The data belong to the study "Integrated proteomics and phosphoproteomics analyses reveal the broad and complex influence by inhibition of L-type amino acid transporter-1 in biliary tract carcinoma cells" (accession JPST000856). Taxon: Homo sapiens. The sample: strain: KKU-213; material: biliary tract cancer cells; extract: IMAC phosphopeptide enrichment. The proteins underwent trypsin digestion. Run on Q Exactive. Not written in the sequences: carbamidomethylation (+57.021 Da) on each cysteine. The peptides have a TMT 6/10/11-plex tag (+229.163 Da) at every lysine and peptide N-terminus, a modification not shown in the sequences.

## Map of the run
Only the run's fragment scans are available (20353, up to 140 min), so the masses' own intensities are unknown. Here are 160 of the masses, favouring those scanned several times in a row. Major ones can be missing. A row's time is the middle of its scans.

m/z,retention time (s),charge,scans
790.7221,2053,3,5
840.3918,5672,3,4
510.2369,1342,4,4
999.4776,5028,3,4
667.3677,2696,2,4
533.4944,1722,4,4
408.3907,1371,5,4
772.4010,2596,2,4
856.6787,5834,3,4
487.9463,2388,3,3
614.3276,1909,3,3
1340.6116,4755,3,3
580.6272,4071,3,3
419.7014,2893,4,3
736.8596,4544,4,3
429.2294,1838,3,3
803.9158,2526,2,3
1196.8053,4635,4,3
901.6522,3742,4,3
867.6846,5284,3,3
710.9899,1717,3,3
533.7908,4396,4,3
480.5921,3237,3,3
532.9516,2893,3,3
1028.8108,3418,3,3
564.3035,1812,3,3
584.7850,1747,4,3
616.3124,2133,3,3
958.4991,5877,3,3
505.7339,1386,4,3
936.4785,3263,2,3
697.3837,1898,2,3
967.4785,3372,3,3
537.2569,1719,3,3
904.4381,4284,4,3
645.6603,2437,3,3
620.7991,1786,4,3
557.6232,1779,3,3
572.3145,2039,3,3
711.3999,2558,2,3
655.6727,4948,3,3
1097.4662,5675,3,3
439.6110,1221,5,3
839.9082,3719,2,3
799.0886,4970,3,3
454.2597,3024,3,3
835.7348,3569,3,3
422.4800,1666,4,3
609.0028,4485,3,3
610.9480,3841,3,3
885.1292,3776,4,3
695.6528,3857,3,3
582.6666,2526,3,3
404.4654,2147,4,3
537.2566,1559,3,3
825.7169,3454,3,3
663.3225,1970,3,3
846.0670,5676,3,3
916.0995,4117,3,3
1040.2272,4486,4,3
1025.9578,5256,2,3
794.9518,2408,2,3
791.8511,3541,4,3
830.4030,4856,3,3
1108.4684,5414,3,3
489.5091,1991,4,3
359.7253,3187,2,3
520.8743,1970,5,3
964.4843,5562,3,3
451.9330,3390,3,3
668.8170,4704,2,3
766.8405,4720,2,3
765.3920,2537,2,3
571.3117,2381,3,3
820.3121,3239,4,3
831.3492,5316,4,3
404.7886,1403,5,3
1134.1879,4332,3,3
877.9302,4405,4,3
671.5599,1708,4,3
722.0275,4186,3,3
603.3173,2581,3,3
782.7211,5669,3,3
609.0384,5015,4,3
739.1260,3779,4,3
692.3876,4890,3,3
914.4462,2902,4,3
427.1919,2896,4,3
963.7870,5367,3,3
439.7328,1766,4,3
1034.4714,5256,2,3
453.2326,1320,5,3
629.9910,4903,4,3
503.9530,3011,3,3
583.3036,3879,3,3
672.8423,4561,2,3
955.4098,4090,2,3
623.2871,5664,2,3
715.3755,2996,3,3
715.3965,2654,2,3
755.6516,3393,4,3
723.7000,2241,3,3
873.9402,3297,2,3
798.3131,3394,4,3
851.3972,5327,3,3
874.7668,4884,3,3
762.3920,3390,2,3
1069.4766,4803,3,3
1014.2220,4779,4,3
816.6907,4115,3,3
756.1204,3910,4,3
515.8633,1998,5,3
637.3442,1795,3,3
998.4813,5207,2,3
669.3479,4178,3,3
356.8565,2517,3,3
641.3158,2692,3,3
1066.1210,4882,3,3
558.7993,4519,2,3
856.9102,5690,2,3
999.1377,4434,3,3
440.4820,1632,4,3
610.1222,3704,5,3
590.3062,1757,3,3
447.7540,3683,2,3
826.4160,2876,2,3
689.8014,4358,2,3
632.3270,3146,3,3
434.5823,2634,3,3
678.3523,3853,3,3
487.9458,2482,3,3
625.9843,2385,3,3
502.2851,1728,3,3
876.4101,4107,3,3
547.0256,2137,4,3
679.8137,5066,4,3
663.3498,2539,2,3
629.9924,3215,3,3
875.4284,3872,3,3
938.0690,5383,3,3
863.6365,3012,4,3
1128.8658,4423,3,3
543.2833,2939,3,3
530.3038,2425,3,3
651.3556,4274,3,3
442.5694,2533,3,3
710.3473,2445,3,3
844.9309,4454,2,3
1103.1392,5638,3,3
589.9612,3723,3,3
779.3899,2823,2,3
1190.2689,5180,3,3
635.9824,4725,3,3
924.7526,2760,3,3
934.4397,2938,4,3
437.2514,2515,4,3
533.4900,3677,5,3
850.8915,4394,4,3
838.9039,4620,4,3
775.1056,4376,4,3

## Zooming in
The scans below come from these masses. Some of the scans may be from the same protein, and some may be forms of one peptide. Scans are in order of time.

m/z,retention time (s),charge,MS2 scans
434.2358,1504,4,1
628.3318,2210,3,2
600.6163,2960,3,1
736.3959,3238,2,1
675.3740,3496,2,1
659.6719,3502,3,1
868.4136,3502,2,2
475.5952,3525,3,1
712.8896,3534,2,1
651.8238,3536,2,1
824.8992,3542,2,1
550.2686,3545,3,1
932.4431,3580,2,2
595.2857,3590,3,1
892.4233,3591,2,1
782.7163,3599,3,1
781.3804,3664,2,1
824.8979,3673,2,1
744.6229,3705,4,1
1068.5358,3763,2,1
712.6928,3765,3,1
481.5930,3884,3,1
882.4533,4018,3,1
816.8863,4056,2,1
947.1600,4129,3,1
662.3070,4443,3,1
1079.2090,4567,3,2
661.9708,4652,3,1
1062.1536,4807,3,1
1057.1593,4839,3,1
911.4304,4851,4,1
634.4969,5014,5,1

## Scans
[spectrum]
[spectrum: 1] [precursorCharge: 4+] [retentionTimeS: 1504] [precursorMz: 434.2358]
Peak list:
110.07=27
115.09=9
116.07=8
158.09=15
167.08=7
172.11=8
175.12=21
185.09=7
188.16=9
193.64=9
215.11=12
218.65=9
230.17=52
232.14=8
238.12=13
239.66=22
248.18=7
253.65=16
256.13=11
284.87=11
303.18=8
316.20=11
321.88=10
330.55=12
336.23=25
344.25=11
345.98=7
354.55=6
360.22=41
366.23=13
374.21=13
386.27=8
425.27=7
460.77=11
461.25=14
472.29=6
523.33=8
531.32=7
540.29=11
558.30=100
Identified fragments: 175.12 y1 +R, 232.14 y2 +G, 303.18 y3 +A, 374.21 y4 +A, 461.25 y5 +S, 558.30 y6 +P, 386.27 b1 +R, 193.64 b1²⁺, 523.33 b2 +H, 158.09 y1-NH3, 215.11 y2-NH3, 540.29 y6-H2O, 253.65 b2-NH3²⁺, 167.08 int PS-H2O, 185.09 int PS, 238.12 int PSA-H2O, 256.13 int PSA, 110.07 H immonium, 230.17 tag ion
Assignment: RHKT[+79.9663]DPSAAGR, high
Source protein: E1A-binding protein p400 (EP400, Q96L91)

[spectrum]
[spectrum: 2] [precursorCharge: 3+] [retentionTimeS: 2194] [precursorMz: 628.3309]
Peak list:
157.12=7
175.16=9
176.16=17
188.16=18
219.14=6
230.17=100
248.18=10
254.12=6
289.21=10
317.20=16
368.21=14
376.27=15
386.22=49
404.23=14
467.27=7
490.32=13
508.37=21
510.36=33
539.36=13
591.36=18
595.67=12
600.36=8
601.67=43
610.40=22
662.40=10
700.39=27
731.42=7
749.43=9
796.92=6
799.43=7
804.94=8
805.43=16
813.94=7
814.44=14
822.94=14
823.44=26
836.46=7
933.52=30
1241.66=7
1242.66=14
Identified fragments: 376.27 y1 +K, 490.32 y2 +N, 591.36 y3 +T, 662.40 y4 +A, 749.43 y5 +S, 836.46 y6 +S, 933.52 y7 +P, 467.27 y7²⁺, 700.39 y11²⁺, 317.20 b1 +S, 731.42 y5-H2O, 386.22 b2-H3PO4, 289.21 a1, 595.67 p-H3PO4³⁺, 230.17 tag ion
Assignment: SS[+79.9663]PVNRPSSATNK, high
Source protein: E1A-binding protein p400 (EP400, Q96L91)

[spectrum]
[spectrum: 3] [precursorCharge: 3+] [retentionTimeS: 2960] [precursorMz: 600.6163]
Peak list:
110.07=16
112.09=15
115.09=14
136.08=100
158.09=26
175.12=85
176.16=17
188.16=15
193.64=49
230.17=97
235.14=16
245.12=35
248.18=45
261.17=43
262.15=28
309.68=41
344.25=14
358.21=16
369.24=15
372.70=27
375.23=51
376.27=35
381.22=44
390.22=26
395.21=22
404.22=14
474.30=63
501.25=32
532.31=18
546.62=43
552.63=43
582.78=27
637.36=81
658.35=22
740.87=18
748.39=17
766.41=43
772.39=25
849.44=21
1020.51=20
Identified fragments: 175.12 y1 +R, 262.15 y2 +S, 375.23 y3 +I, 474.30 y4 +V, 637.36 y5 +Y, 766.41 y6 +E, 193.64 b1²⁺ +R, 158.09 y1-NH3, 245.12 y2-NH3, 358.21 y3-NH3, 748.39 y6-H2O, 849.44 y7-CH4SO, 1020.51 y9-CH4SO, 532.31 b2-NH3, 309.68 b3-H3PO4²⁺, 395.21 b5-H3PO4²⁺, 112.09 R-NH3 immonium, 136.08 Y immonium, 230.17 tag ion
Assignment: RYS[+79.9663]GNM[+15.9949]EYVISR, high
Source protein: Serine/threonine-protein kinase LATS1 (LATS1, O95835)

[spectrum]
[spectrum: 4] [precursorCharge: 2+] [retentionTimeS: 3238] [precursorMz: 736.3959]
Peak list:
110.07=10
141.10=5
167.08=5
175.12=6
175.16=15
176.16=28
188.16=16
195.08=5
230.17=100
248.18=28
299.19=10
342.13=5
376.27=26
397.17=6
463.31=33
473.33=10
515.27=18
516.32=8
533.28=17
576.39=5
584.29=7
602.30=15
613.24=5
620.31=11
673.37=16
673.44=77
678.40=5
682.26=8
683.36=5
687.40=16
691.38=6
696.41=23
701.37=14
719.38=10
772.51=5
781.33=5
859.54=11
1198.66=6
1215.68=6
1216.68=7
Identified fragments: 376.27 y1 +K, 463.31 y2 +S, 576.39 y3 +I, 673.44 y4 +P, 772.51 y5 +V, 859.54 y6 +S, 397.17 b1 +S[+79.9663], 613.24 b3 +TD, 515.27 b3-H3PO4, 602.30 b4-H3PO4, 682.26 b4-H2O, 701.37 b5-H3PO4, 781.33 b5-H2O, 687.40 p-H3PO4²⁺, 230.17 tag ion
Assignment: S[+79.9663]TDSVPISK, high
Source protein: Transforming acidic coiled-coil-containing protein 2 (TACC2, O95359)

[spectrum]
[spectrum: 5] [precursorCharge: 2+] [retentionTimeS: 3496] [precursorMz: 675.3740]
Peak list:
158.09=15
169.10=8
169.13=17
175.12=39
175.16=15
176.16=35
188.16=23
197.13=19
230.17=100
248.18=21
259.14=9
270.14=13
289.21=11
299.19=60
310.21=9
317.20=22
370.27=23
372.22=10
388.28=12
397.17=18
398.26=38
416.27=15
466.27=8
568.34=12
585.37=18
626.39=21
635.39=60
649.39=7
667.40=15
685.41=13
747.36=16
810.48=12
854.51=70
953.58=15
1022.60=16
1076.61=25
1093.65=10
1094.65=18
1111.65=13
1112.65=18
Identified fragments: 175.12 y1 +R, 585.37 y5, 854.51 y8 +PAT, 953.58 y9 +V, 397.17 b1 +S[+79.9663], 158.09 y1-NH3, 259.14 y2-NH3, 372.22 y3-NH3, 568.34 y5-NH3, 398.26 b2-H3PO4, 667.40 b5-H3PO4, 747.36 b5-H2O, 626.39 p-H3PO4²⁺, 270.14 int PAT, 310.21 int PVL, 466.27 int PATPV, 230.17 tag ion
Assignment: S[+79.9663]VPATPVLTR, fairly high
Source protein: Coiled-coil domain-containing protein 120 (CCDC120, Q96HB5)

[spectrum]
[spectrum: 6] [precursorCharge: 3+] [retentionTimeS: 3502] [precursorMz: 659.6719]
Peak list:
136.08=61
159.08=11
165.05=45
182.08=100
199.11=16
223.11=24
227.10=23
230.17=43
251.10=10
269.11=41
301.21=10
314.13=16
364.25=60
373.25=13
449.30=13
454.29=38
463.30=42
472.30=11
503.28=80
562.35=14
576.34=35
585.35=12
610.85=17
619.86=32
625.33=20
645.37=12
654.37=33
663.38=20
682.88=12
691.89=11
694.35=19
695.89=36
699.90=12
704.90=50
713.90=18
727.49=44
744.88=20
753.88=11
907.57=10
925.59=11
Identified fragments: 182.08 y1 +Y, 269.11 y2 +S, 301.21 b1 +A, 625.33 b7²⁺, 251.10 y2-H2O, 727.49 b3-H3PO4, 364.25 b3-H3PO4²⁺, 925.59 b5-H3PO4, 463.30 b5-H3PO4²⁺, 503.28 b5-H2O²⁺, 576.34 b7-H3PO4²⁺, 619.86 b8-H3PO4²⁺, 663.38 b9-H3PO4²⁺, 713.90 b10-H3PO4²⁺, 753.88 b10-H2O²⁺, 159.08 int AS, 199.11 int PT, 227.10 int PE, 314.13 int PES, 136.08 Y immonium, 230.17 tag ion
Assignment: AKS[+79.9663]PTPESSTIASY, medium; or AKSPT[+79.9663]PESSTIASY, very low
These differ only in where the modification sits.
Source protein: Pleckstrin homology domain-containing family A member 5 (PLEKHA5, Q9HAU0)

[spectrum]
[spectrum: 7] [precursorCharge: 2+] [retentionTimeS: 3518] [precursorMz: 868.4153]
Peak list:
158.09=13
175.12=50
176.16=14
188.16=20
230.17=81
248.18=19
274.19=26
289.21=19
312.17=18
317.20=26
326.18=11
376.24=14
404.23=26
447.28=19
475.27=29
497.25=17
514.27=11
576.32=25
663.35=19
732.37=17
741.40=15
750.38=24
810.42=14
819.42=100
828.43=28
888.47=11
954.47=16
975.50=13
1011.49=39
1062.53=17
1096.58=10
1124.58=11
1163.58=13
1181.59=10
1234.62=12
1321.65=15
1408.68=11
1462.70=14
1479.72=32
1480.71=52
Identified fragments: 175.12 y1 +R, 274.19 y2 +V, 317.20 b1 +S, 404.23 b2 +S, 475.27 b3 +A, 576.32 b4 +T, 663.35 b5 +S, 750.38 b6 +S, 954.47 b8 +FG, 1011.49 b9 +G, 1124.58 b10 +L, 1181.59 b11 +G, 158.09 y1-NH3, 514.27 y6-H3PO4, 741.40 y9-H3PO4, 888.47 y10-H3PO4, 975.50 y11-H3PO4, 1062.53 y12-H3PO4, 1234.62 y14-H3PO4, 1321.65 y15-H3PO4, 732.37 b6-H2O, 1163.58 b11-H2O, 289.21 a1, 376.24 a2, 447.28 a3, 1096.58 a10, 819.42 p-H3PO4²⁺, 230.17 tag ion
Assignment: SSATSSFGGLGGGS[+79.9663]VR, high
Source protein: Keratin, type I cytoskeletal 19 (KRT19, P08727) (or a close relative)

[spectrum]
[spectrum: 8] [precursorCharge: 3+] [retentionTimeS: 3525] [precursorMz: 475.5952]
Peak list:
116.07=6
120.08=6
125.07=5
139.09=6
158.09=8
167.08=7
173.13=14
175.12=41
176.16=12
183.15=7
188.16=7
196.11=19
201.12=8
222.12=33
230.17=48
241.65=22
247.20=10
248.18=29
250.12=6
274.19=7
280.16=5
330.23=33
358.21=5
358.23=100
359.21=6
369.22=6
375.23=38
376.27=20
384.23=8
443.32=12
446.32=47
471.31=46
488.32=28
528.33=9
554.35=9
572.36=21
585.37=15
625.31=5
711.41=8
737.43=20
Identified fragments: 175.12 y1 +R, 274.19 y2 +V, 375.23 y3 +T, 488.32 y4 +I, 585.37 y5 +P, 358.23 b1 +Q, 471.31 b2 +I, 572.36 b3 +T, 158.09 y1-NH3, 358.21 y3-NH3, 554.35 b3-H2O, 330.23 a1, 443.32 a2, 173.13 int TV-CO, 201.12 int TV, 230.17 tag ion
Assignment: QITTS[+79.9663]PITVR, fairly high; or QITT[+79.9663]SPITVR, very low
These differ only in where the modification sits.
Source protein: Serine/threonine-protein kinase LATS1 (LATS1, O95835)

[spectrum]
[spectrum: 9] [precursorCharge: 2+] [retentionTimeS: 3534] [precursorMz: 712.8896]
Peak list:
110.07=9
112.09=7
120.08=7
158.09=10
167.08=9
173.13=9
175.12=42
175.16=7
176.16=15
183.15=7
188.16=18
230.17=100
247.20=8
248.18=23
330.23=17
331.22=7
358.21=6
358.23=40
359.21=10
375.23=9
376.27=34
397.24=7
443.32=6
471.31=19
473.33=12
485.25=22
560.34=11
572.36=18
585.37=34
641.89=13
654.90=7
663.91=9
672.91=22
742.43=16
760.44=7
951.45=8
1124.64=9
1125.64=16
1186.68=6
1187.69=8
The same neutral mass as scan 8, at another charge and at about the same time. Shared peaks include scan 8's b1, b2, b3, y1, y3 and y5.
Identified fragments: 175.12 y1 +R, 375.23 y3 +TV, 585.37 y5 +PI, 358.23 b1 +Q, 471.31 b2 +I, 572.36 b3 +T, 158.09 y1-NH3, 358.21 y3-NH3, 742.43 b5-H3PO4, 330.23 a1, 443.32 a2, 112.09 R-NH3 immonium, 230.17 tag ion
Assignment: QITTS[+79.9663]PITVR, fairly high; or QITT[+79.9663]SPITVR, very low
These differ only in where the modification sits.
Source protein: Serine/threonine-protein kinase LATS1 (LATS1, O95835)

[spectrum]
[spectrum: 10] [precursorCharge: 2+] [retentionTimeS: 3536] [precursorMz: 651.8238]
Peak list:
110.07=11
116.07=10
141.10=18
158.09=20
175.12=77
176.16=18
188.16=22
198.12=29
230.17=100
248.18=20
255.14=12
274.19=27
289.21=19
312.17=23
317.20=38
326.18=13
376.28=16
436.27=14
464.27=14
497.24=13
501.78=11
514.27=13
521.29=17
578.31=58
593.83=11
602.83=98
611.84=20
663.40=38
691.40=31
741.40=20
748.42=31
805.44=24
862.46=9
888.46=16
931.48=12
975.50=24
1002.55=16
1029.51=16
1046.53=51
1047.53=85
Compared with scan 7, this peptide measures about 433.18 Da lighter. Recurring here: that scan's b1, y1 and y2. Moved by the same mass: that scan's b8 to 521.29 (b3 here), b9 to 578.31 (b4 here), b10 to 691.40 (b5 here), b11 to 748.42 (b6 here).
Identified fragments: 175.12 y1 +R, 274.19 y2 +V, 317.20 b1 +S, 464.27 b2 +F, 521.29 b3 +G, 578.31 b4 +G, 691.40 b5 +L, 748.42 b6 +G, 805.44 b7 +G, 862.46 b8 +G, 158.09 y1-NH3, 514.27 y6-H3PO4, 741.40 y9-H3PO4, 888.46 y10-H3PO4, 931.48 b9-H3PO4, 289.21 a1, 436.27 a2, 663.40 a5, 602.83 p-H3PO4²⁺, 230.17 tag ion
Assignment: SFGGLGGGS[+79.9663]VR, high
Source protein: Keratin, type I cytoskeletal 19 (KRT19, P08727) (or a close relative)

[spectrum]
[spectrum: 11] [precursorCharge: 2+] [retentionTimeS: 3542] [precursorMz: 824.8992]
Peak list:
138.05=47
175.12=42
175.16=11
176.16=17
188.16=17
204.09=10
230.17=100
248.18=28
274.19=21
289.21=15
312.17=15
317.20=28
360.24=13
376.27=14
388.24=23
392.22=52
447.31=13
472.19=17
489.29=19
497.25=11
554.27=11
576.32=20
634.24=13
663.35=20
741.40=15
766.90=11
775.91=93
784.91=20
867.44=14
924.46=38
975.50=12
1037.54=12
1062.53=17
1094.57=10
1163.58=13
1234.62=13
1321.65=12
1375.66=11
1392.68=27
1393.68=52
Against scan 7, this peptide measures about 87.03 Da lighter. The peaks in common include scan 7's b1, y1 and y2. Shifted by that mass: scan 7's b3 to 388.24 (b2 here), b4 to 489.29 (b3 here), b5 to 576.32 (b4 here), b6 to 663.35 (b5 here), b8 to 867.44 (b7 here).
Identified fragments: 175.12 y1 +R, 274.19 y2 +V, 317.20 b1 +S, 388.24 b2 +A, 489.29 b3 +T, 576.32 b4 +S, 663.35 b5 +S, 867.44 b7 +FG, 924.46 b8 +G, 1037.54 b9 +L, 1094.57 b10 +G, 741.40 y9-H3PO4, 975.50 y11-H3PO4, 1062.53 y12-H3PO4, 1163.58 y13-H3PO4, 1234.62 y14-H3PO4, 289.21 a1, 360.24 a2, 775.91 p-H3PO4²⁺, 230.17 tag ion
Assignment: SATSSFGGLGGGS[+79.9663]VR, high
Source protein: Keratin, type I cytoskeletal 19 (KRT19, P08727) (or a close relative)

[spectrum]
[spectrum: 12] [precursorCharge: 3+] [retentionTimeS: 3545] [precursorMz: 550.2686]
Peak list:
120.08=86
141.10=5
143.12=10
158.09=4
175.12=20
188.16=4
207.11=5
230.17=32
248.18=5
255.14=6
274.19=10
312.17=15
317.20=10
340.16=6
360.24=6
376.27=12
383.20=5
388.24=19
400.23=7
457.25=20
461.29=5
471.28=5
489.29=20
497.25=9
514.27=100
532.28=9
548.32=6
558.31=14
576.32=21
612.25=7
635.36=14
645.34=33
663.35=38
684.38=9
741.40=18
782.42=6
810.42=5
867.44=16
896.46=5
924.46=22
The same neutral mass as scan 11, in a different charge state and at about the same time. Shared peaks include that scan's b2, b3, b4, b5, b7, b8, y1 and y2.
Identified fragments: 175.12 y1 +R, 274.19 y2 +V, 612.25 y6, 317.20 b1 +S, 388.24 b2 +A, 489.29 b3 +T, 576.32 b4 +S, 663.35 b5 +S, 810.42 b6 +F, 867.44 b7 +G, 924.46 b8 +G, 158.09 y1-NH3, 400.23 y4-H3PO4, 457.25 y5-H3PO4, 514.27 y6-H3PO4, 684.38 y8-H3PO4, 741.40 y9-H3PO4, 471.28 b3-H2O, 558.31 b4-H2O, 645.34 b5-H2O, 360.24 a2, 461.29 a3, 548.32 a4, 635.36 a5, 782.42 a6, 896.46 a8, 120.08 F immonium, 230.17 tag ion
Assignment: SATSSFGGLGGGS[+79.9663]VR, high
Source protein: Keratin, type I cytoskeletal 19 (KRT19, P08727) (or a close relative)

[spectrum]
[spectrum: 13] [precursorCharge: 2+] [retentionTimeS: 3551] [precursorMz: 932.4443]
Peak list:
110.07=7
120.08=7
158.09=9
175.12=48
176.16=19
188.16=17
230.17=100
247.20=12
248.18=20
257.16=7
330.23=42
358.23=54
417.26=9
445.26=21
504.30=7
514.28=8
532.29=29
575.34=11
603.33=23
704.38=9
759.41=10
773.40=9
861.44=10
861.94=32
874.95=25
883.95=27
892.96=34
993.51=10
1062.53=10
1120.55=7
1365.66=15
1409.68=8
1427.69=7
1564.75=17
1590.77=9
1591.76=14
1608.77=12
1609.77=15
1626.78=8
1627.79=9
Against scan 7, the neutral mass is about 128.06 Da heavier. The peaks in common include that scan's y1. Shifted by that mass: scan 7's b1 to 445.26 (b2 here), b2 to 532.29 (b3 here), b3 to 603.33 (b4 here), b4 to 704.38 (b5 here).
Identified fragments: 175.12 y1 +R, 759.41 y9, 993.51 y11 +SF, 358.23 b1 +Q, 445.26 b2 +S, 532.29 b3 +S, 603.33 b4 +A, 704.38 b5 +T, 158.09 y1-NH3, 257.16 y2-NH3, 1062.53 y12-H3PO4, 514.28 b3-H2O, 773.40 b6-H3PO4, 330.23 a1, 417.26 a2, 504.30 a3, 575.34 a4, 120.08 F immonium, 230.17 tag ion
Assignment: QSSATS[+79.9663]SFGGLGGGSVR, fairly high
Source protein: Keratin, type I cytoskeletal 19 (KRT19, P08727) (or a close relative)

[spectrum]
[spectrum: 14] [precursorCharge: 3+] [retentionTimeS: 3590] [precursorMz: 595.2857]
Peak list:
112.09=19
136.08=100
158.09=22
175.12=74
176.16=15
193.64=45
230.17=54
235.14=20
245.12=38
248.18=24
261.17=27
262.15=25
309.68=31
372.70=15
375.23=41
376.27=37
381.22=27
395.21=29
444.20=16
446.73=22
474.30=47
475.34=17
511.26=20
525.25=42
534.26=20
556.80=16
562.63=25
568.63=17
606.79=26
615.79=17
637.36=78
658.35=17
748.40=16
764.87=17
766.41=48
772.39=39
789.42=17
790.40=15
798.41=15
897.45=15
Against scan 3, this peptide measures about 15.99 Da lighter. The peaks in common include scan 3's b1²⁺, y1, y2, y3, y4, y5 and y6.
Identified fragments: 175.12 y1 +R, 262.15 y2 +S, 375.23 y3 +I, 474.30 y4 +V, 637.36 y5 +Y, 766.41 y6 +E, 897.45 y7 +M, 193.64 b1²⁺ +R, 444.20 b5²⁺, 158.09 y1-NH3, 245.12 y2-NH3, 748.40 y6-H2O, 309.68 b3-H3PO4²⁺, 789.42 b5-H3PO4, 395.21 b5-H3PO4²⁺, 525.25 b7-H3PO4²⁺, 606.79 b8-H3PO4²⁺, 562.63 p-H3PO4³⁺, 112.09 R-NH3 immonium, 136.08 Y immonium, 230.17 tag ion
Assignment: RYS[+79.9663]GNMEYVISR, high
Source protein: Serine/threonine-protein kinase LATS1 (LATS1, O95835)

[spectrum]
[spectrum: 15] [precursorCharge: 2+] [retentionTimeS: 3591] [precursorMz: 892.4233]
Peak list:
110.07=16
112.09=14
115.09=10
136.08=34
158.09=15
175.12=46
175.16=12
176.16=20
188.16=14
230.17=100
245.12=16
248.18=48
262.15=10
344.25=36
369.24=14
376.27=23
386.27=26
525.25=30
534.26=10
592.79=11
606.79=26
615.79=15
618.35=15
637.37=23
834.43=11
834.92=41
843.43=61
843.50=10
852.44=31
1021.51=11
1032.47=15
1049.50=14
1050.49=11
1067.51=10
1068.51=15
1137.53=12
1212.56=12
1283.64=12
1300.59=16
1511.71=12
The same neutral mass as scan 14, at another charge and at about the same time. The peaks in common include that scan's y1, y2 and y5.
Identified fragments: 175.12 y1 +R, 262.15 y2 +S, 637.37 y5 +YVI, 1068.51 y9, 386.27 b1 +R, 158.09 y1-NH3, 245.12 y2-NH3, 1050.49 y9-H2O, 1137.53 y10-H3PO4, 1300.59 y11-H3PO4, 618.35 b3-H3PO4, 1049.50 b7-H3PO4, 525.25 b7-H3PO4²⁺, 1212.56 b8-H3PO4, 606.79 b8-H3PO4²⁺, 843.43 p-H3PO4²⁺, 112.09 R-NH3 immonium, 136.08 Y immonium, 230.17 tag ion
Assignment: RYS[+79.9663]GNMEYVISR, high
Source protein: Serine/threonine-protein kinase LATS1 (LATS1, O95835)

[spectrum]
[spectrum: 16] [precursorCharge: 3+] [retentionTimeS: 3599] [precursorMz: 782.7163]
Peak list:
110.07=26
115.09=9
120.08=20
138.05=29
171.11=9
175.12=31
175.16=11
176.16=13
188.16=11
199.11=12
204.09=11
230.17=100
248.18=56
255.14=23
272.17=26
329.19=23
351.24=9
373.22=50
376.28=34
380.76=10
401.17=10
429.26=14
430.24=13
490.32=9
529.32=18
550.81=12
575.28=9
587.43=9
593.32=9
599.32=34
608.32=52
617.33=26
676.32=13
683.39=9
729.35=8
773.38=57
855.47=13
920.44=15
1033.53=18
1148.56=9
Identified fragments: 175.12 y1 +R, 272.17 y2 +P, 373.22 y3 +T, 575.28 y5 +SD, 676.32 y6 +T, 773.38 y7 +P, 920.44 y8 +F, 1033.53 y9 +L, 1148.56 y10 +D, 587.43 b1 +K, 351.24 b2²⁺ +N, 255.14 y2-NH3, 429.26 b4-H3PO4²⁺, 550.81 b6-H3PO4²⁺, 608.32 b7-H3PO4²⁺, 171.11 int PT-CO, 199.11 int PT, 401.17 int PTSD, 120.08 F immonium, 230.17 tag ion
Assignment: KNSS[+79.9663]QDDLFPTSDTPR, medium; or KNS[+79.9663]SQDDLFPTSDTPR, very low
These differ only in where the modification sits.
Source protein: RNA polymerase II-associated protein 3 (RPAP3, Q9H6T3)

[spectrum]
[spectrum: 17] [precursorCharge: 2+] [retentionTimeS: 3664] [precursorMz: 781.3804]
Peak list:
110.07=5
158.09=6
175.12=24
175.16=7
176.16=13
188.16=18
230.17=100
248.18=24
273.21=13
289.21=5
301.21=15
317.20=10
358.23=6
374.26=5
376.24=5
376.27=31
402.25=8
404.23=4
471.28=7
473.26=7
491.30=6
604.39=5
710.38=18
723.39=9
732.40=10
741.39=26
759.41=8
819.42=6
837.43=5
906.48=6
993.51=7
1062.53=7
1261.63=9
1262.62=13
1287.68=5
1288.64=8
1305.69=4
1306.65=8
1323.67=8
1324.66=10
Compared with scan 11, this peptide measures about 87.04 Da lighter. The peaks in common include scan 11's y1. Shifted by that mass: scan 11's b2 to 301.21 (b1 here), b3 to 402.25 (b2 here).
Identified fragments: 175.12 y1 +R, 759.41 y9, 906.48 y10 +F, 993.51 y11 +S, 301.21 b1 +A, 402.25 b2 +T, 158.09 y1-NH3, 741.39 y9-H2O, 1062.53 y12-H3PO4, 471.28 b3-H3PO4, 819.42 b7-H3PO4, 273.21 a1, 374.26 a2, 732.40 p-H3PO4²⁺, 230.17 tag ion
Assignment: ATS[+79.9663]SFGGLGGGSVR, fairly high
Source protein: Keratin, type I cytoskeletal 19 (KRT19, P08727) (or a close relative)

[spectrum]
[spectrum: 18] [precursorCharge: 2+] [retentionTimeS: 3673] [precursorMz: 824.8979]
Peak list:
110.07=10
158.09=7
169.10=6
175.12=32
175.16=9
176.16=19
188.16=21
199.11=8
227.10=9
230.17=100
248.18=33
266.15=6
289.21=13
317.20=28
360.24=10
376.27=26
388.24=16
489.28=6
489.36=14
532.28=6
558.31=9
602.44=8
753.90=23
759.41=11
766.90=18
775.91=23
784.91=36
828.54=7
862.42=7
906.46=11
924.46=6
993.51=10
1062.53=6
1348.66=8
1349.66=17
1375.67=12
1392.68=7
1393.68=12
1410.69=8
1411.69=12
The same precursor as scan 11, but 2 min later. A modification may sit on another residue here, which would move the fragments between the two sites. Recurring here: scan 11's b1, b2, b3 and y1.
Identified fragments: 175.12 y1 +R, 532.28 y6, 759.41 y9 +GGL, 993.51 y11 +SF, 317.20 b1 +S, 388.24 b2 +A, 489.28 b3 +T, 158.09 y1-NH3, 1062.53 y12-H3PO4, 558.31 b4-H3PO4, 289.21 a1, 360.24 a2, 775.91 p-H3PO4²⁺, 230.17 tag ion
Assignment: SATS[+79.9663]SFGGLGGGSVR, fairly high
Source protein: Keratin, type I cytoskeletal 19 (KRT19, P08727) (or a close relative)

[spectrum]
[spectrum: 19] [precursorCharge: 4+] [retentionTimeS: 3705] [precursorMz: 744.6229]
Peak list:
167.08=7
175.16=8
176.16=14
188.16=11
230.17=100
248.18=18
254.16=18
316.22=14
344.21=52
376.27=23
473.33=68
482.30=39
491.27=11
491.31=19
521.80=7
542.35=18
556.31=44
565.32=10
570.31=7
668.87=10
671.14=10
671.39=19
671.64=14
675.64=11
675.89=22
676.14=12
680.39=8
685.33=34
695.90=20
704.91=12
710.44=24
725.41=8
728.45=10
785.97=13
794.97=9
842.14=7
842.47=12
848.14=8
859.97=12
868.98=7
Identified fragments: no assignments
Assignment: none found

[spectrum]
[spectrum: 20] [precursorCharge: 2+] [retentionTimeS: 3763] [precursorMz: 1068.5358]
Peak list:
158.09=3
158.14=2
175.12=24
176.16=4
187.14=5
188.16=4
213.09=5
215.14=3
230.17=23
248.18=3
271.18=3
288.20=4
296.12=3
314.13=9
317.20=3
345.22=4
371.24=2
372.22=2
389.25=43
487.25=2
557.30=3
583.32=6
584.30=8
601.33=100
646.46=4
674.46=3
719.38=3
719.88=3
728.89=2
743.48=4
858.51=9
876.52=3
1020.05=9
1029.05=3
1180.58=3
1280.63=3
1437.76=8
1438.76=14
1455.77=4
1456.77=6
Identified fragments: 175.12 y1 +R, 288.20 y2 +L, 389.25 y3 +T, 601.33 y5 +PD, 1180.58 y10, 317.20 b1 +S, 674.46 b2 +K, 158.09 y1-NH3, 271.18 y2-NH3, 371.24 y3-H2O, 372.22 y3-NH3, 487.25 y4-NH3, 583.32 y5-H2O, 584.30 y5-NH3, 743.48 b3-H3PO4, 858.51 b4-H3PO4, 1437.76 b9-H3PO4, 719.38 b9-H3PO4²⁺, 646.46 a2, 187.14 int TL-CO, 213.09 int DP, 215.14 int TL, 296.12 int PDT-H2O, 314.13 int PDT, 230.17 tag ion, 719.88 b9-H3PO4²⁺ isotope, 1438.76 b9-H3PO4 isotope
Assignment: SKS[+79.9663]DSYTLDPDTLR, medium; or SKSDS[+79.9663]YTLDPDTLR, very low; or SKSDSYT[+79.9663]LDPDTLR, very low
These differ only in where the modification sits.
Source protein: E3 ubiquitin-protein ligase MYCBP2 (MYCBP2, O75592)

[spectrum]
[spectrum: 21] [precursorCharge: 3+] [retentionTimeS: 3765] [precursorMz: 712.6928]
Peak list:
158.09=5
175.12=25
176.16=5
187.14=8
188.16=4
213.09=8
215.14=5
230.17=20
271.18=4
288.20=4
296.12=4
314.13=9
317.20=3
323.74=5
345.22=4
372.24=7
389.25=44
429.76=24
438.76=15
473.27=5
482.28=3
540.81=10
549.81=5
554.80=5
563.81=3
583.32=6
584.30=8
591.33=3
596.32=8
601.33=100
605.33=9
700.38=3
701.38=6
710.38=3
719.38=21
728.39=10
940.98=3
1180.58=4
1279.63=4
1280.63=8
Identified fragments: 175.12 y1 +R, 288.20 y2 +L, 389.25 y3 +T, 601.33 y5 +PD, 1180.58 y10, 317.20 b1 +S, 158.09 y1-NH3, 271.18 y2-NH3, 583.32 y5-H2O, 584.30 y5-NH3, 372.24 b3-H3PO4²⁺, 429.76 b4-H3PO4²⁺, 473.27 b5-H3PO4²⁺, 554.80 b6-H3PO4²⁺, 605.33 b7-H3PO4²⁺, 719.38 b9-H3PO4²⁺, 187.14 int TL-CO, 213.09 int DP, 215.14 int TL, 296.12 int PDT-H2O, 314.13 int PDT, 230.17 tag ion
Assignment: SKS[+79.9663]DSYTLDPDTLR, fairly high; or S[+79.9663]KSDSYTLDPDTLR, very low
These differ only in where the modification sits.
Source protein: E3 ubiquitin-protein ligase MYCBP2 (MYCBP2, O75592)

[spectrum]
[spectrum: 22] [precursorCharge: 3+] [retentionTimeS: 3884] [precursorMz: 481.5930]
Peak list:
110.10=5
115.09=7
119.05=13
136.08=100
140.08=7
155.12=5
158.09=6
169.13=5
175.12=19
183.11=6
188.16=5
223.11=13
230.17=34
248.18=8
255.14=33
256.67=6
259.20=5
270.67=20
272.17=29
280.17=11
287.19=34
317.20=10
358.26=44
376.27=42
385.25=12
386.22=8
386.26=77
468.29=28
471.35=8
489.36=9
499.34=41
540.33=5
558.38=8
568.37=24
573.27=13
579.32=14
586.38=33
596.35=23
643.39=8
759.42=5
Identified fragments: 175.12 y1 +R, 272.17 y2 +P, 385.25 y3 +L, 287.19 b1 +G, 386.26 b2 +V, 499.34 b3 +I, 586.38 b4 +S, 158.09 y1-NH3, 255.14 y2-NH3, 468.29 y4-H3PO4, 596.35 y5-H3PO4, 759.42 y6-H3PO4, 568.37 b4-H2O, 259.20 a1, 358.26 a2, 471.35 a3, 558.38 a4, 136.08 Y immonium, 230.17 tag ion
Assignment: GVISYQT[+79.9663]LPR, high
Source protein: Pleckstrin homology domain-containing family A member 5 (PLEKHA5, Q9HAU0)

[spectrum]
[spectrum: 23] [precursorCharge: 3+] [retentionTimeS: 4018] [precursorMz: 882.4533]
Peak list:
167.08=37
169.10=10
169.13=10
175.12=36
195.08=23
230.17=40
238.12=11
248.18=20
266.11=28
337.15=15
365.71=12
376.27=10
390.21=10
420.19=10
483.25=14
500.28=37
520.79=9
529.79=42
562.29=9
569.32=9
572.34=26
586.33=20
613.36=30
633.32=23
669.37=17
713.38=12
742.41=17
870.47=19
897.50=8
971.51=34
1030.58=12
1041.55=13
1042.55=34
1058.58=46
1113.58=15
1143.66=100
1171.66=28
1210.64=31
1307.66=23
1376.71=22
Identified fragments: 175.12 y1 +R, 500.28 y4 +PVE, 613.36 y5 +L, 742.41 y6 +E, 870.47 y7 +Q, 971.51 y8 +T, 1042.55 y9 +A, 1113.58 y10 +A, 1210.64 y11 +P, 365.71 b4²⁺, 1058.58 b8, 529.79 b8²⁺, 1171.66 b9 +L, 586.33 b9²⁺, 483.25 y4-NH3, 1376.71 y13-H3PO4, 713.38 b4-NH3, 897.50 b6-NH3, 1041.55 b8-NH3, 520.79 b8-H2O²⁺, 669.37 b11-H3PO4²⁺, 1030.58 a8, 1143.66 a9, 169.10 int PA, 230.17 tag ion
Assignment: SRQELASGLPS[+79.9663]PAATQELPVER, high
Source protein: Transforming acidic coiled-coil-containing protein 2 (TACC2, O95359)

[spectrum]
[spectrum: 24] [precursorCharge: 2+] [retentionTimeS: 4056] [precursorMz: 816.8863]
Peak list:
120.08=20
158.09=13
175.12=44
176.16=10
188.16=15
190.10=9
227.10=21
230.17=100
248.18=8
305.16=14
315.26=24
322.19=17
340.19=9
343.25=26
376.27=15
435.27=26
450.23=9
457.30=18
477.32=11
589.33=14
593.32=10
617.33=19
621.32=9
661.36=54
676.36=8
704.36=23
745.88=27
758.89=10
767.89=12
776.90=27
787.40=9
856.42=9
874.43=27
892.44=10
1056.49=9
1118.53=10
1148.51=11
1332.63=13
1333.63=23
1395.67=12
Identified fragments: 175.12 y1 +R, 322.19 y2 +F, 435.27 y3 +I, 661.36 y5 +PE, 343.25 b1 +L, 457.30 b2 +N, 617.33 b3 +C, 704.36 b4 +S, 158.09 y1-NH3, 305.16 y2-NH3, 787.40 b5-H2O, 874.43 b6-H3PO4, 315.26 a1, 589.33 a3, 676.36 a4, 767.89 p-H3PO4²⁺, 227.10 int PE, 340.19 int PEI, 120.08 F immonium, 230.17 tag ion
Assignment: LNCSTS[+79.9663]PEIFR, fairly high; or LNCST[+79.9663]SPEIFR, very low
These differ only in where the modification sits.
Source protein: La-related protein 6 (LARP6, Q9BRS8)

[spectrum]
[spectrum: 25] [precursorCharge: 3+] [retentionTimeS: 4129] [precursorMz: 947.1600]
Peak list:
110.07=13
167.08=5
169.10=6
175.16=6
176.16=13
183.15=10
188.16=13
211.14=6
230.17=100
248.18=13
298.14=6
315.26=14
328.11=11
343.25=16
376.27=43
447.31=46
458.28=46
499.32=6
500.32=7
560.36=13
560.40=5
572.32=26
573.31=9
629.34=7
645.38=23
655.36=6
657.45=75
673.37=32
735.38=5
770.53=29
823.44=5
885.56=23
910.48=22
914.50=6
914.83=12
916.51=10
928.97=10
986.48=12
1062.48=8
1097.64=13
Identified fragments: 376.27 y1 +K, 447.31 y2 +A, 560.40 y3 +I, 657.45 y4 +P, 770.53 y5 +I, 885.56 y6 +D, 1097.64 y8 +PN[+0.9840], 343.25 b1 +L, 458.28 b2 +D, 572.32 b3 +N, 673.37 b4 +T, 655.36 b4-H2O, 910.48 b7-H2O, 928.97 b16-H3PO4²⁺, 986.48 b17-H3PO4²⁺, 315.26 a1, 645.38 a4, 914.50 p-H3PO4³⁺, 169.10 int PA, 183.15 int IP-CO, 211.14 int IP, 298.14 int PAE, 328.11 int PN[+0.9840]D, 230.17 tag ion, 914.83 p-H3PO4³⁺ isotope
Assignment: LDNTPASPPRS[+79.9663]PAEPN[+0.9840]DIPIAK, fairly high
Source protein: Transforming acidic coiled-coil-containing protein 2 (TACC2, O95359)

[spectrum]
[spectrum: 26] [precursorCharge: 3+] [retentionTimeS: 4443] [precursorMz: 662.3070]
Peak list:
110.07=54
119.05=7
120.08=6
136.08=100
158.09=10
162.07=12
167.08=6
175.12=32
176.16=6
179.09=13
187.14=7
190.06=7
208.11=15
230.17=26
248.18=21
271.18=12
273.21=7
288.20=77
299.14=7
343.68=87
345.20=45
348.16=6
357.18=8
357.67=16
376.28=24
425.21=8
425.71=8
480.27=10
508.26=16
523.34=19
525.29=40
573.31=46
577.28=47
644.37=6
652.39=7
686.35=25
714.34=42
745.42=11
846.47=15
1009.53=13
Identified fragments: 175.12 y1 +R, 288.20 y2 +L, 644.37 y5 +IQD, 745.42 y6 +T, 846.47 y7 +T, 1009.53 y8 +Y, 345.20 b1 +D, 508.26 b2 +Y, 158.09 y1-NH3, 271.18 y2-NH3, 577.28 b3-H3PO4, 714.34 b4-H3PO4, 357.67 b4-H3PO4²⁺, 480.27 a2, 357.18 int IQD, 110.07 H immonium, 136.08 Y immonium, 230.17 tag ion
Assignment: DYS[+79.9663]HYYTTIQDLR selected as M+1, high
Source protein: Keratin, type I cytoskeletal 19 (KRT19, P08727) (or a close relative)

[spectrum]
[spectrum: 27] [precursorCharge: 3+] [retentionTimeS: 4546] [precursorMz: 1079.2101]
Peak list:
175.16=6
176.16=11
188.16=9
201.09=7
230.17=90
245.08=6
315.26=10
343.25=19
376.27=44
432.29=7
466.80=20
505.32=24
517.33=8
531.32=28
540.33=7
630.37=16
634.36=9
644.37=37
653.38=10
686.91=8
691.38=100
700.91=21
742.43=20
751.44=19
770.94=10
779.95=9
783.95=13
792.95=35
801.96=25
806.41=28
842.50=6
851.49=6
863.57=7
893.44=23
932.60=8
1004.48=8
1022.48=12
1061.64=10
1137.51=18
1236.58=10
Identified fragments: 376.27 y1 +K, 505.32 y2 +E, 634.36 y3 +E, 691.38 y4 +G, 343.25 b1 +L, 863.57 b3 +YK, 432.29 b3²⁺, 1004.48 y7-NH3, 932.60 b4-H3PO4, 466.80 b4-H3PO4²⁺, 1061.64 b5-H3PO4, 531.32 b5-H3PO4²⁺, 644.37 b7-H3PO4²⁺, 700.91 b8-H3PO4²⁺, 751.44 b9-H3PO4²⁺, 801.96 b10-H3PO4²⁺, 851.49 b11-H3PO4²⁺, 315.26 a1, 201.09 int AE, 245.08 int DE, 230.17 tag ion
Assignment: LYKS[+79.9663]EPELTTVAEVDESNGEEK selected as M+1, fairly high
Source protein: Pleckstrin homology domain-containing family A member 5 (PLEKHA5, Q9HAU0)

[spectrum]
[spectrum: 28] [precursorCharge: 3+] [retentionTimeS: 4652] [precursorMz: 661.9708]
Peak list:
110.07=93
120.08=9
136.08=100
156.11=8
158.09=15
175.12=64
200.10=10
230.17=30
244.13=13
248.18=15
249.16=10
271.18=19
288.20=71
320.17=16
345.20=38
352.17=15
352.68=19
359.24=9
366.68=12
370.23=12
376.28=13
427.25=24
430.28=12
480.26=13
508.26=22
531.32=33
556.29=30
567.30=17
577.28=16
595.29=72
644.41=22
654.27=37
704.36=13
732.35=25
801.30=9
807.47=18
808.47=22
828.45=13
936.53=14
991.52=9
Identified fragments: 175.12 y1 +R, 288.20 y2 +L, 345.20 b1 +D, 508.26 b2 +Y, 595.29 b3 +S, 732.35 b4 +H, 366.68 b4²⁺, 158.09 y1-NH3, 271.18 y2-NH3, 828.45 y7-H3PO4, 991.52 y8-H3PO4, 577.28 b3-H2O, 480.26 a2, 567.30 a3, 704.36 a4, 110.07 H immonium, 136.08 Y immonium, 230.17 tag ion
Assignment: DYSHYYTT[+79.9663]IQDLR, low; or DYSHYYT[+79.9663]TIQDLR, low; or DYSHY[+79.9663]YTTIQDLR, very low
These differ only in where the modification sits.
Source protein: Keratin, type I cytoskeletal 19 (KRT19, P08727) (or a close relative)

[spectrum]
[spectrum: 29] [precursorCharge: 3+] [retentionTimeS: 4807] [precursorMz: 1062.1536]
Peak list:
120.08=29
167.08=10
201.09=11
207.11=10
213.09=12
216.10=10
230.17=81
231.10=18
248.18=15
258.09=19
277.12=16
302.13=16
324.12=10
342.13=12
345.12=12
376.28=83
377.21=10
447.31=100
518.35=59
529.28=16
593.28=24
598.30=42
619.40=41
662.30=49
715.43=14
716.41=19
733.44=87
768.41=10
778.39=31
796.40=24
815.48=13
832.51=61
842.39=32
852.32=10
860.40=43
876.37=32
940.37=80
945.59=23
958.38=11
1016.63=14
Identified fragments: 376.28 y1 +K, 447.31 y2 +A, 518.35 y3 +A, 619.40 y4 +T, 733.44 y5 +N, 832.51 y6 +V, 945.59 y7 +L, 1016.63 y8 +A, 377.21 b1 +M[+15.9949], 593.28 b3 +SE, 958.38 b6 +S[+79.9663]PT, 715.43 y5-H2O, 716.41 y5-NH3, 815.48 y6-NH3, 529.28 b3-CH4SO, 662.30 b4-H3PO4, 860.40 b6-H3PO4, 940.37 b6-H2O, 201.09 int EA, 213.09 int ET-H2O, 216.10 int NT, 231.10 int ET, 258.09 int PC, 277.12 int FE, 302.13 int TEA, 345.12 int PCS, 120.08 F immonium, 230.17 tag ion
Assignment: M[+15.9949]SES[+79.9663]PTPCSGSSFEETEALVNTAAK, fairly high
Source protein: Transforming acidic coiled-coil-containing protein 2 (TACC2, O95359)

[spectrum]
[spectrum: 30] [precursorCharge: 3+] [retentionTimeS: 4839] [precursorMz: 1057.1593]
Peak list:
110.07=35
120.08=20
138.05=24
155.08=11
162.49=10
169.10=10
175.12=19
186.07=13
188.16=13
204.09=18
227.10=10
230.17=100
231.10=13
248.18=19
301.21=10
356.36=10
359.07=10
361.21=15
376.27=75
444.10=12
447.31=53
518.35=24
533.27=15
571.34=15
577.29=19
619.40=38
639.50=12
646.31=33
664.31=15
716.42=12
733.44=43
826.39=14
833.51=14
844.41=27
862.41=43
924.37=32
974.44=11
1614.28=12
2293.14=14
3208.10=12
Identified fragments: 376.27 y1 +K, 447.31 y2 +A, 518.35 y3 +A, 619.40 y4 +T, 733.44 y5 +N, 361.21 b1 +M, 577.29 b3 +SE, 664.31 b4 +S, 862.41 b6 +PT, 716.42 y5-NH3, 646.31 b4-H2O, 844.41 b6-H2O, 231.10 int ET, 120.08 F immonium, 230.17 tag ion
Assignment: MSESPTPCS[+79.9663]GSSFEETEALVNTAAK selected as M+1, very low; or MSESPTPCSGS[+79.9663]SFEETEALVNTAAK selected as M+1, very low; or MSESPTPCSGSS[+79.9663]FEETEALVNTAAK selected as M+1, very low; or MSESPTPCSGSSFEET[+79.9663]EALVNTAAK selected as M+1, very low
These differ only in where the modification sits.
Source protein: Transforming acidic coiled-coil-containing protein 2 (TACC2, O95359)

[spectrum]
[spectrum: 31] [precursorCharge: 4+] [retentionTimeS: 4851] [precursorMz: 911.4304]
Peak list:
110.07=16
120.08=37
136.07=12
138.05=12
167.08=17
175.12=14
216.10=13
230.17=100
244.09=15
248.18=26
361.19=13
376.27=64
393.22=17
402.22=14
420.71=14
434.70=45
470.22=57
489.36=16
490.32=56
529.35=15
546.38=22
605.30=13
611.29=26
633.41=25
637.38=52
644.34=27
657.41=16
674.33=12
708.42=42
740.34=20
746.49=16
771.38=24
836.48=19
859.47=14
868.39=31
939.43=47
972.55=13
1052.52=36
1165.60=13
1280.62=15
Identified fragments: 376.27 y1 +K, 490.32 y2 +N, 637.38 y3 +F, 708.42 y4 +A, 836.48 y5 +Q, 611.29 b3 +HED, 740.34 b4 +E, 868.39 b5 +Q, 434.70 b5²⁺, 939.43 b6 +A, 470.22 b6²⁺, 1052.52 b7 +L, 1165.60 b8 +L, 1280.62 b9 +D, 216.10 int SQ, 244.09 int DQ, 110.07 H immonium, 120.08 F immonium, 230.17 tag ion
Assignment: HEDEQALLDQNSQT[+79.9663]PPPS[+79.9663]PFSVQAFNK, very low; or HEDEQALLDQNSQTPPPS[+79.9663]PFS[+79.9663]VQAFNK, very low; or HEDEQALLDQNSQT[+79.9663]PPPSPFS[+79.9663]VQAFNK, very low; or HEDEQALLDQNS[+79.9663]QT[+79.9663]PPPSPFSVQAFNK, very low
These differ only in where the modification sits.
Source protein: E3 ubiquitin-protein ligase MYCBP2 (MYCBP2, O75592), if the peptide is right

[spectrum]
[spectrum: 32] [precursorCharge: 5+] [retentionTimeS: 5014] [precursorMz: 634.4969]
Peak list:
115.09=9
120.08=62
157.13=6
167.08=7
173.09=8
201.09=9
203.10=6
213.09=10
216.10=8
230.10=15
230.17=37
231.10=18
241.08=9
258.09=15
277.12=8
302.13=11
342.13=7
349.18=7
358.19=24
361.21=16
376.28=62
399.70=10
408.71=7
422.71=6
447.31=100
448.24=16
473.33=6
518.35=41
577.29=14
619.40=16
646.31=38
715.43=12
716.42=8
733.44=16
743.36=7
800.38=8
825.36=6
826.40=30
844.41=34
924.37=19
Against scan 29, the neutral mass is about 15.99 Da lighter. The peaks in common include scan 29's y1, y2, y3, y4 and y5. Moved by the same mass: scan 29's b1 to 361.21, b3 to 577.29.
Identified fragments: 376.28 y1 +K, 447.31 y2 +A, 518.35 y3 +A, 619.40 y4 +T, 733.44 y5 +N, 361.21 b1 +M, 448.24 b2 +S, 577.29 b3 +E, 715.43 y5-H2O, 716.42 y5-NH3, 646.31 b4-H3PO4, 743.36 b5-H3PO4, 844.41 b6-H3PO4, 924.37 b6-H2O, 173.09 int TA, 201.09 int EA, 203.10 int ET-CO, 213.09 int ET-H2O, 216.10 int NT, 230.10 int PC-CO, 231.10 int ET, 258.09 int PC, 277.12 int FE, 302.13 int TEA, 120.08 F immonium, 230.17 tag ion
Assignment: MSES[+79.9663]PTPCSGSSFEETEALVNTAAK, fairly high
Source protein: Transforming acidic coiled-coil-containing protein 2 (TACC2, O95359)

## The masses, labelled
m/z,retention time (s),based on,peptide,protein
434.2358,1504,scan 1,RHKT[+79.9663]DPSAAGR,EP400
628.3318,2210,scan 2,SS[+79.9663]PVNRPSSATNK,EP400
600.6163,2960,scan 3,RYS[+79.9663]GNM[+15.9949]EYVISR,LATS1
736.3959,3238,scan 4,S[+79.9663]TDSVPISK,TACC2
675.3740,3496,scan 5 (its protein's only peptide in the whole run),S[+79.9663]VPATPVLTR,CCDC120 (rests on one peptide)
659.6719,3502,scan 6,AKS[+79.9663]PTPESSTIASY (site uncertain),PLEKHA5
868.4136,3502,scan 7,SSATSSFGGLGGGS[+79.9663]VR,KRT19 (or a close relative)
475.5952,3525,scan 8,QITTS[+79.9663]PITVR (site uncertain),LATS1
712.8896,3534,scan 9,QITTS[+79.9663]PITVR (site uncertain),LATS1
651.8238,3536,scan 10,SFGGLGGGS[+79.9663]VR,KRT19 (or a close relative)
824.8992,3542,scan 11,SATSSFGGLGGGS[+79.9663]VR,KRT19 (or a close relative)
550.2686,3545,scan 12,SATSSFGGLGGGS[+79.9663]VR,KRT19 (or a close relative)
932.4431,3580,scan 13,QSSATS[+79.9663]SFGGLGGGSVR,KRT19 (or a close relative)
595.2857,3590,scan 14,RYS[+79.9663]GNMEYVISR,LATS1
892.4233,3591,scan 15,RYS[+79.9663]GNMEYVISR,LATS1
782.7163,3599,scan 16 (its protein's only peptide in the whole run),KNSS[+79.9663]QDDLFPTSDTPR (site uncertain),RPAP3 (rests on one peptide)
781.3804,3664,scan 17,ATS[+79.9663]SFGGLGGGSVR,KRT19 (or a close relative)
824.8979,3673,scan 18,SATS[+79.9663]SFGGLGGGSVR,KRT19 (or a close relative)
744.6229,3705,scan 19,unlabelled,-
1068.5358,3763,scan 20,SKS[+79.9663]DSYTLDPDTLR (site uncertain),MYCBP2
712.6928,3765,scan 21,SKS[+79.9663]DSYTLDPDTLR (site uncertain),MYCBP2
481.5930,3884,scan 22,GVISYQT[+79.9663]LPR,PLEKHA5
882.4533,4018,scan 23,SRQELASGLPS[+79.9663]PAATQELPVER,TACC2
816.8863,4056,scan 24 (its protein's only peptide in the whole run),LNCSTS[+79.9663]PEIFR (site uncertain),LARP6 (rests on one peptide)
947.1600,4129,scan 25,LDNTPASPPRS[+79.9663]PAEPN[+0.9840]DIPIAK,TACC2
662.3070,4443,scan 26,DYS[+79.9663]HYYTTIQDLR selected as M+1,KRT19 (or a close relative)
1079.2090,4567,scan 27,LYKS[+79.9663]EPELTTVAEVDESNGEEK selected as M+1,PLEKHA5
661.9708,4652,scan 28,DYSHYYTT[+79.9663]IQDLR (site uncertain),KRT19 (or a close relative)
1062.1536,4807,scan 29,M[+15.9949]SES[+79.9663]PTPCSGSSFEETEALVNTAAK,TACC2
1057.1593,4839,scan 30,MSESPTPCS[+79.9663]GSSFEETEALVNTAAK selected as M+1 (site uncertain),TACC2
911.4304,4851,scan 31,HEDEQALLDQNSQT[+79.9663]PPPS[+79.9663]PFSVQAFNK (only a guess),"MYCBP2, if the peptide is right"
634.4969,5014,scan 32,MSES[+79.9663]PTPCSGSSFEETEALVNTAAK,TACC2

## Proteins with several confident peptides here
- Scans 1 and 2: 2 peptides of E1A-binding protein p400 (EP400, Q96L91). These scans cover residues 721-733 and 2291-2301 of its 3159 residues.
- Scans 3, 8, 9, 14 and 15: 2 peptides of Serine/threonine-protein kinase LATS1 (LATS1, O95835). These scans cover residues 276-287 and 609-618 of its 1130 residues.
- Scans 4, 23, 25, 29, 30 and 32: 4 peptides of Transforming acidic coiled-coil-containing protein 2 (TACC2, O95359). These scans cover residues 1552-1573, 2072-2080, 2311-2332 and 2566-2590 of its 2948 residues.
- Scans 6, 22 and 27: 3 peptides of Pleckstrin homology domain-containing family A member 5 (PLEKHA5, Q9HAU0). These scans cover residues 432-441, 806-827 and 853-866 of its 1116 residues.
- Scans 7, 10, 11, 12, 13, 17, 18, 26 and 28: 6 peptides of Keratin, type I cytoskeletal 19 (KRT19, P08727). These scans cover residues 8-24 and 126-138 of its 400 residues.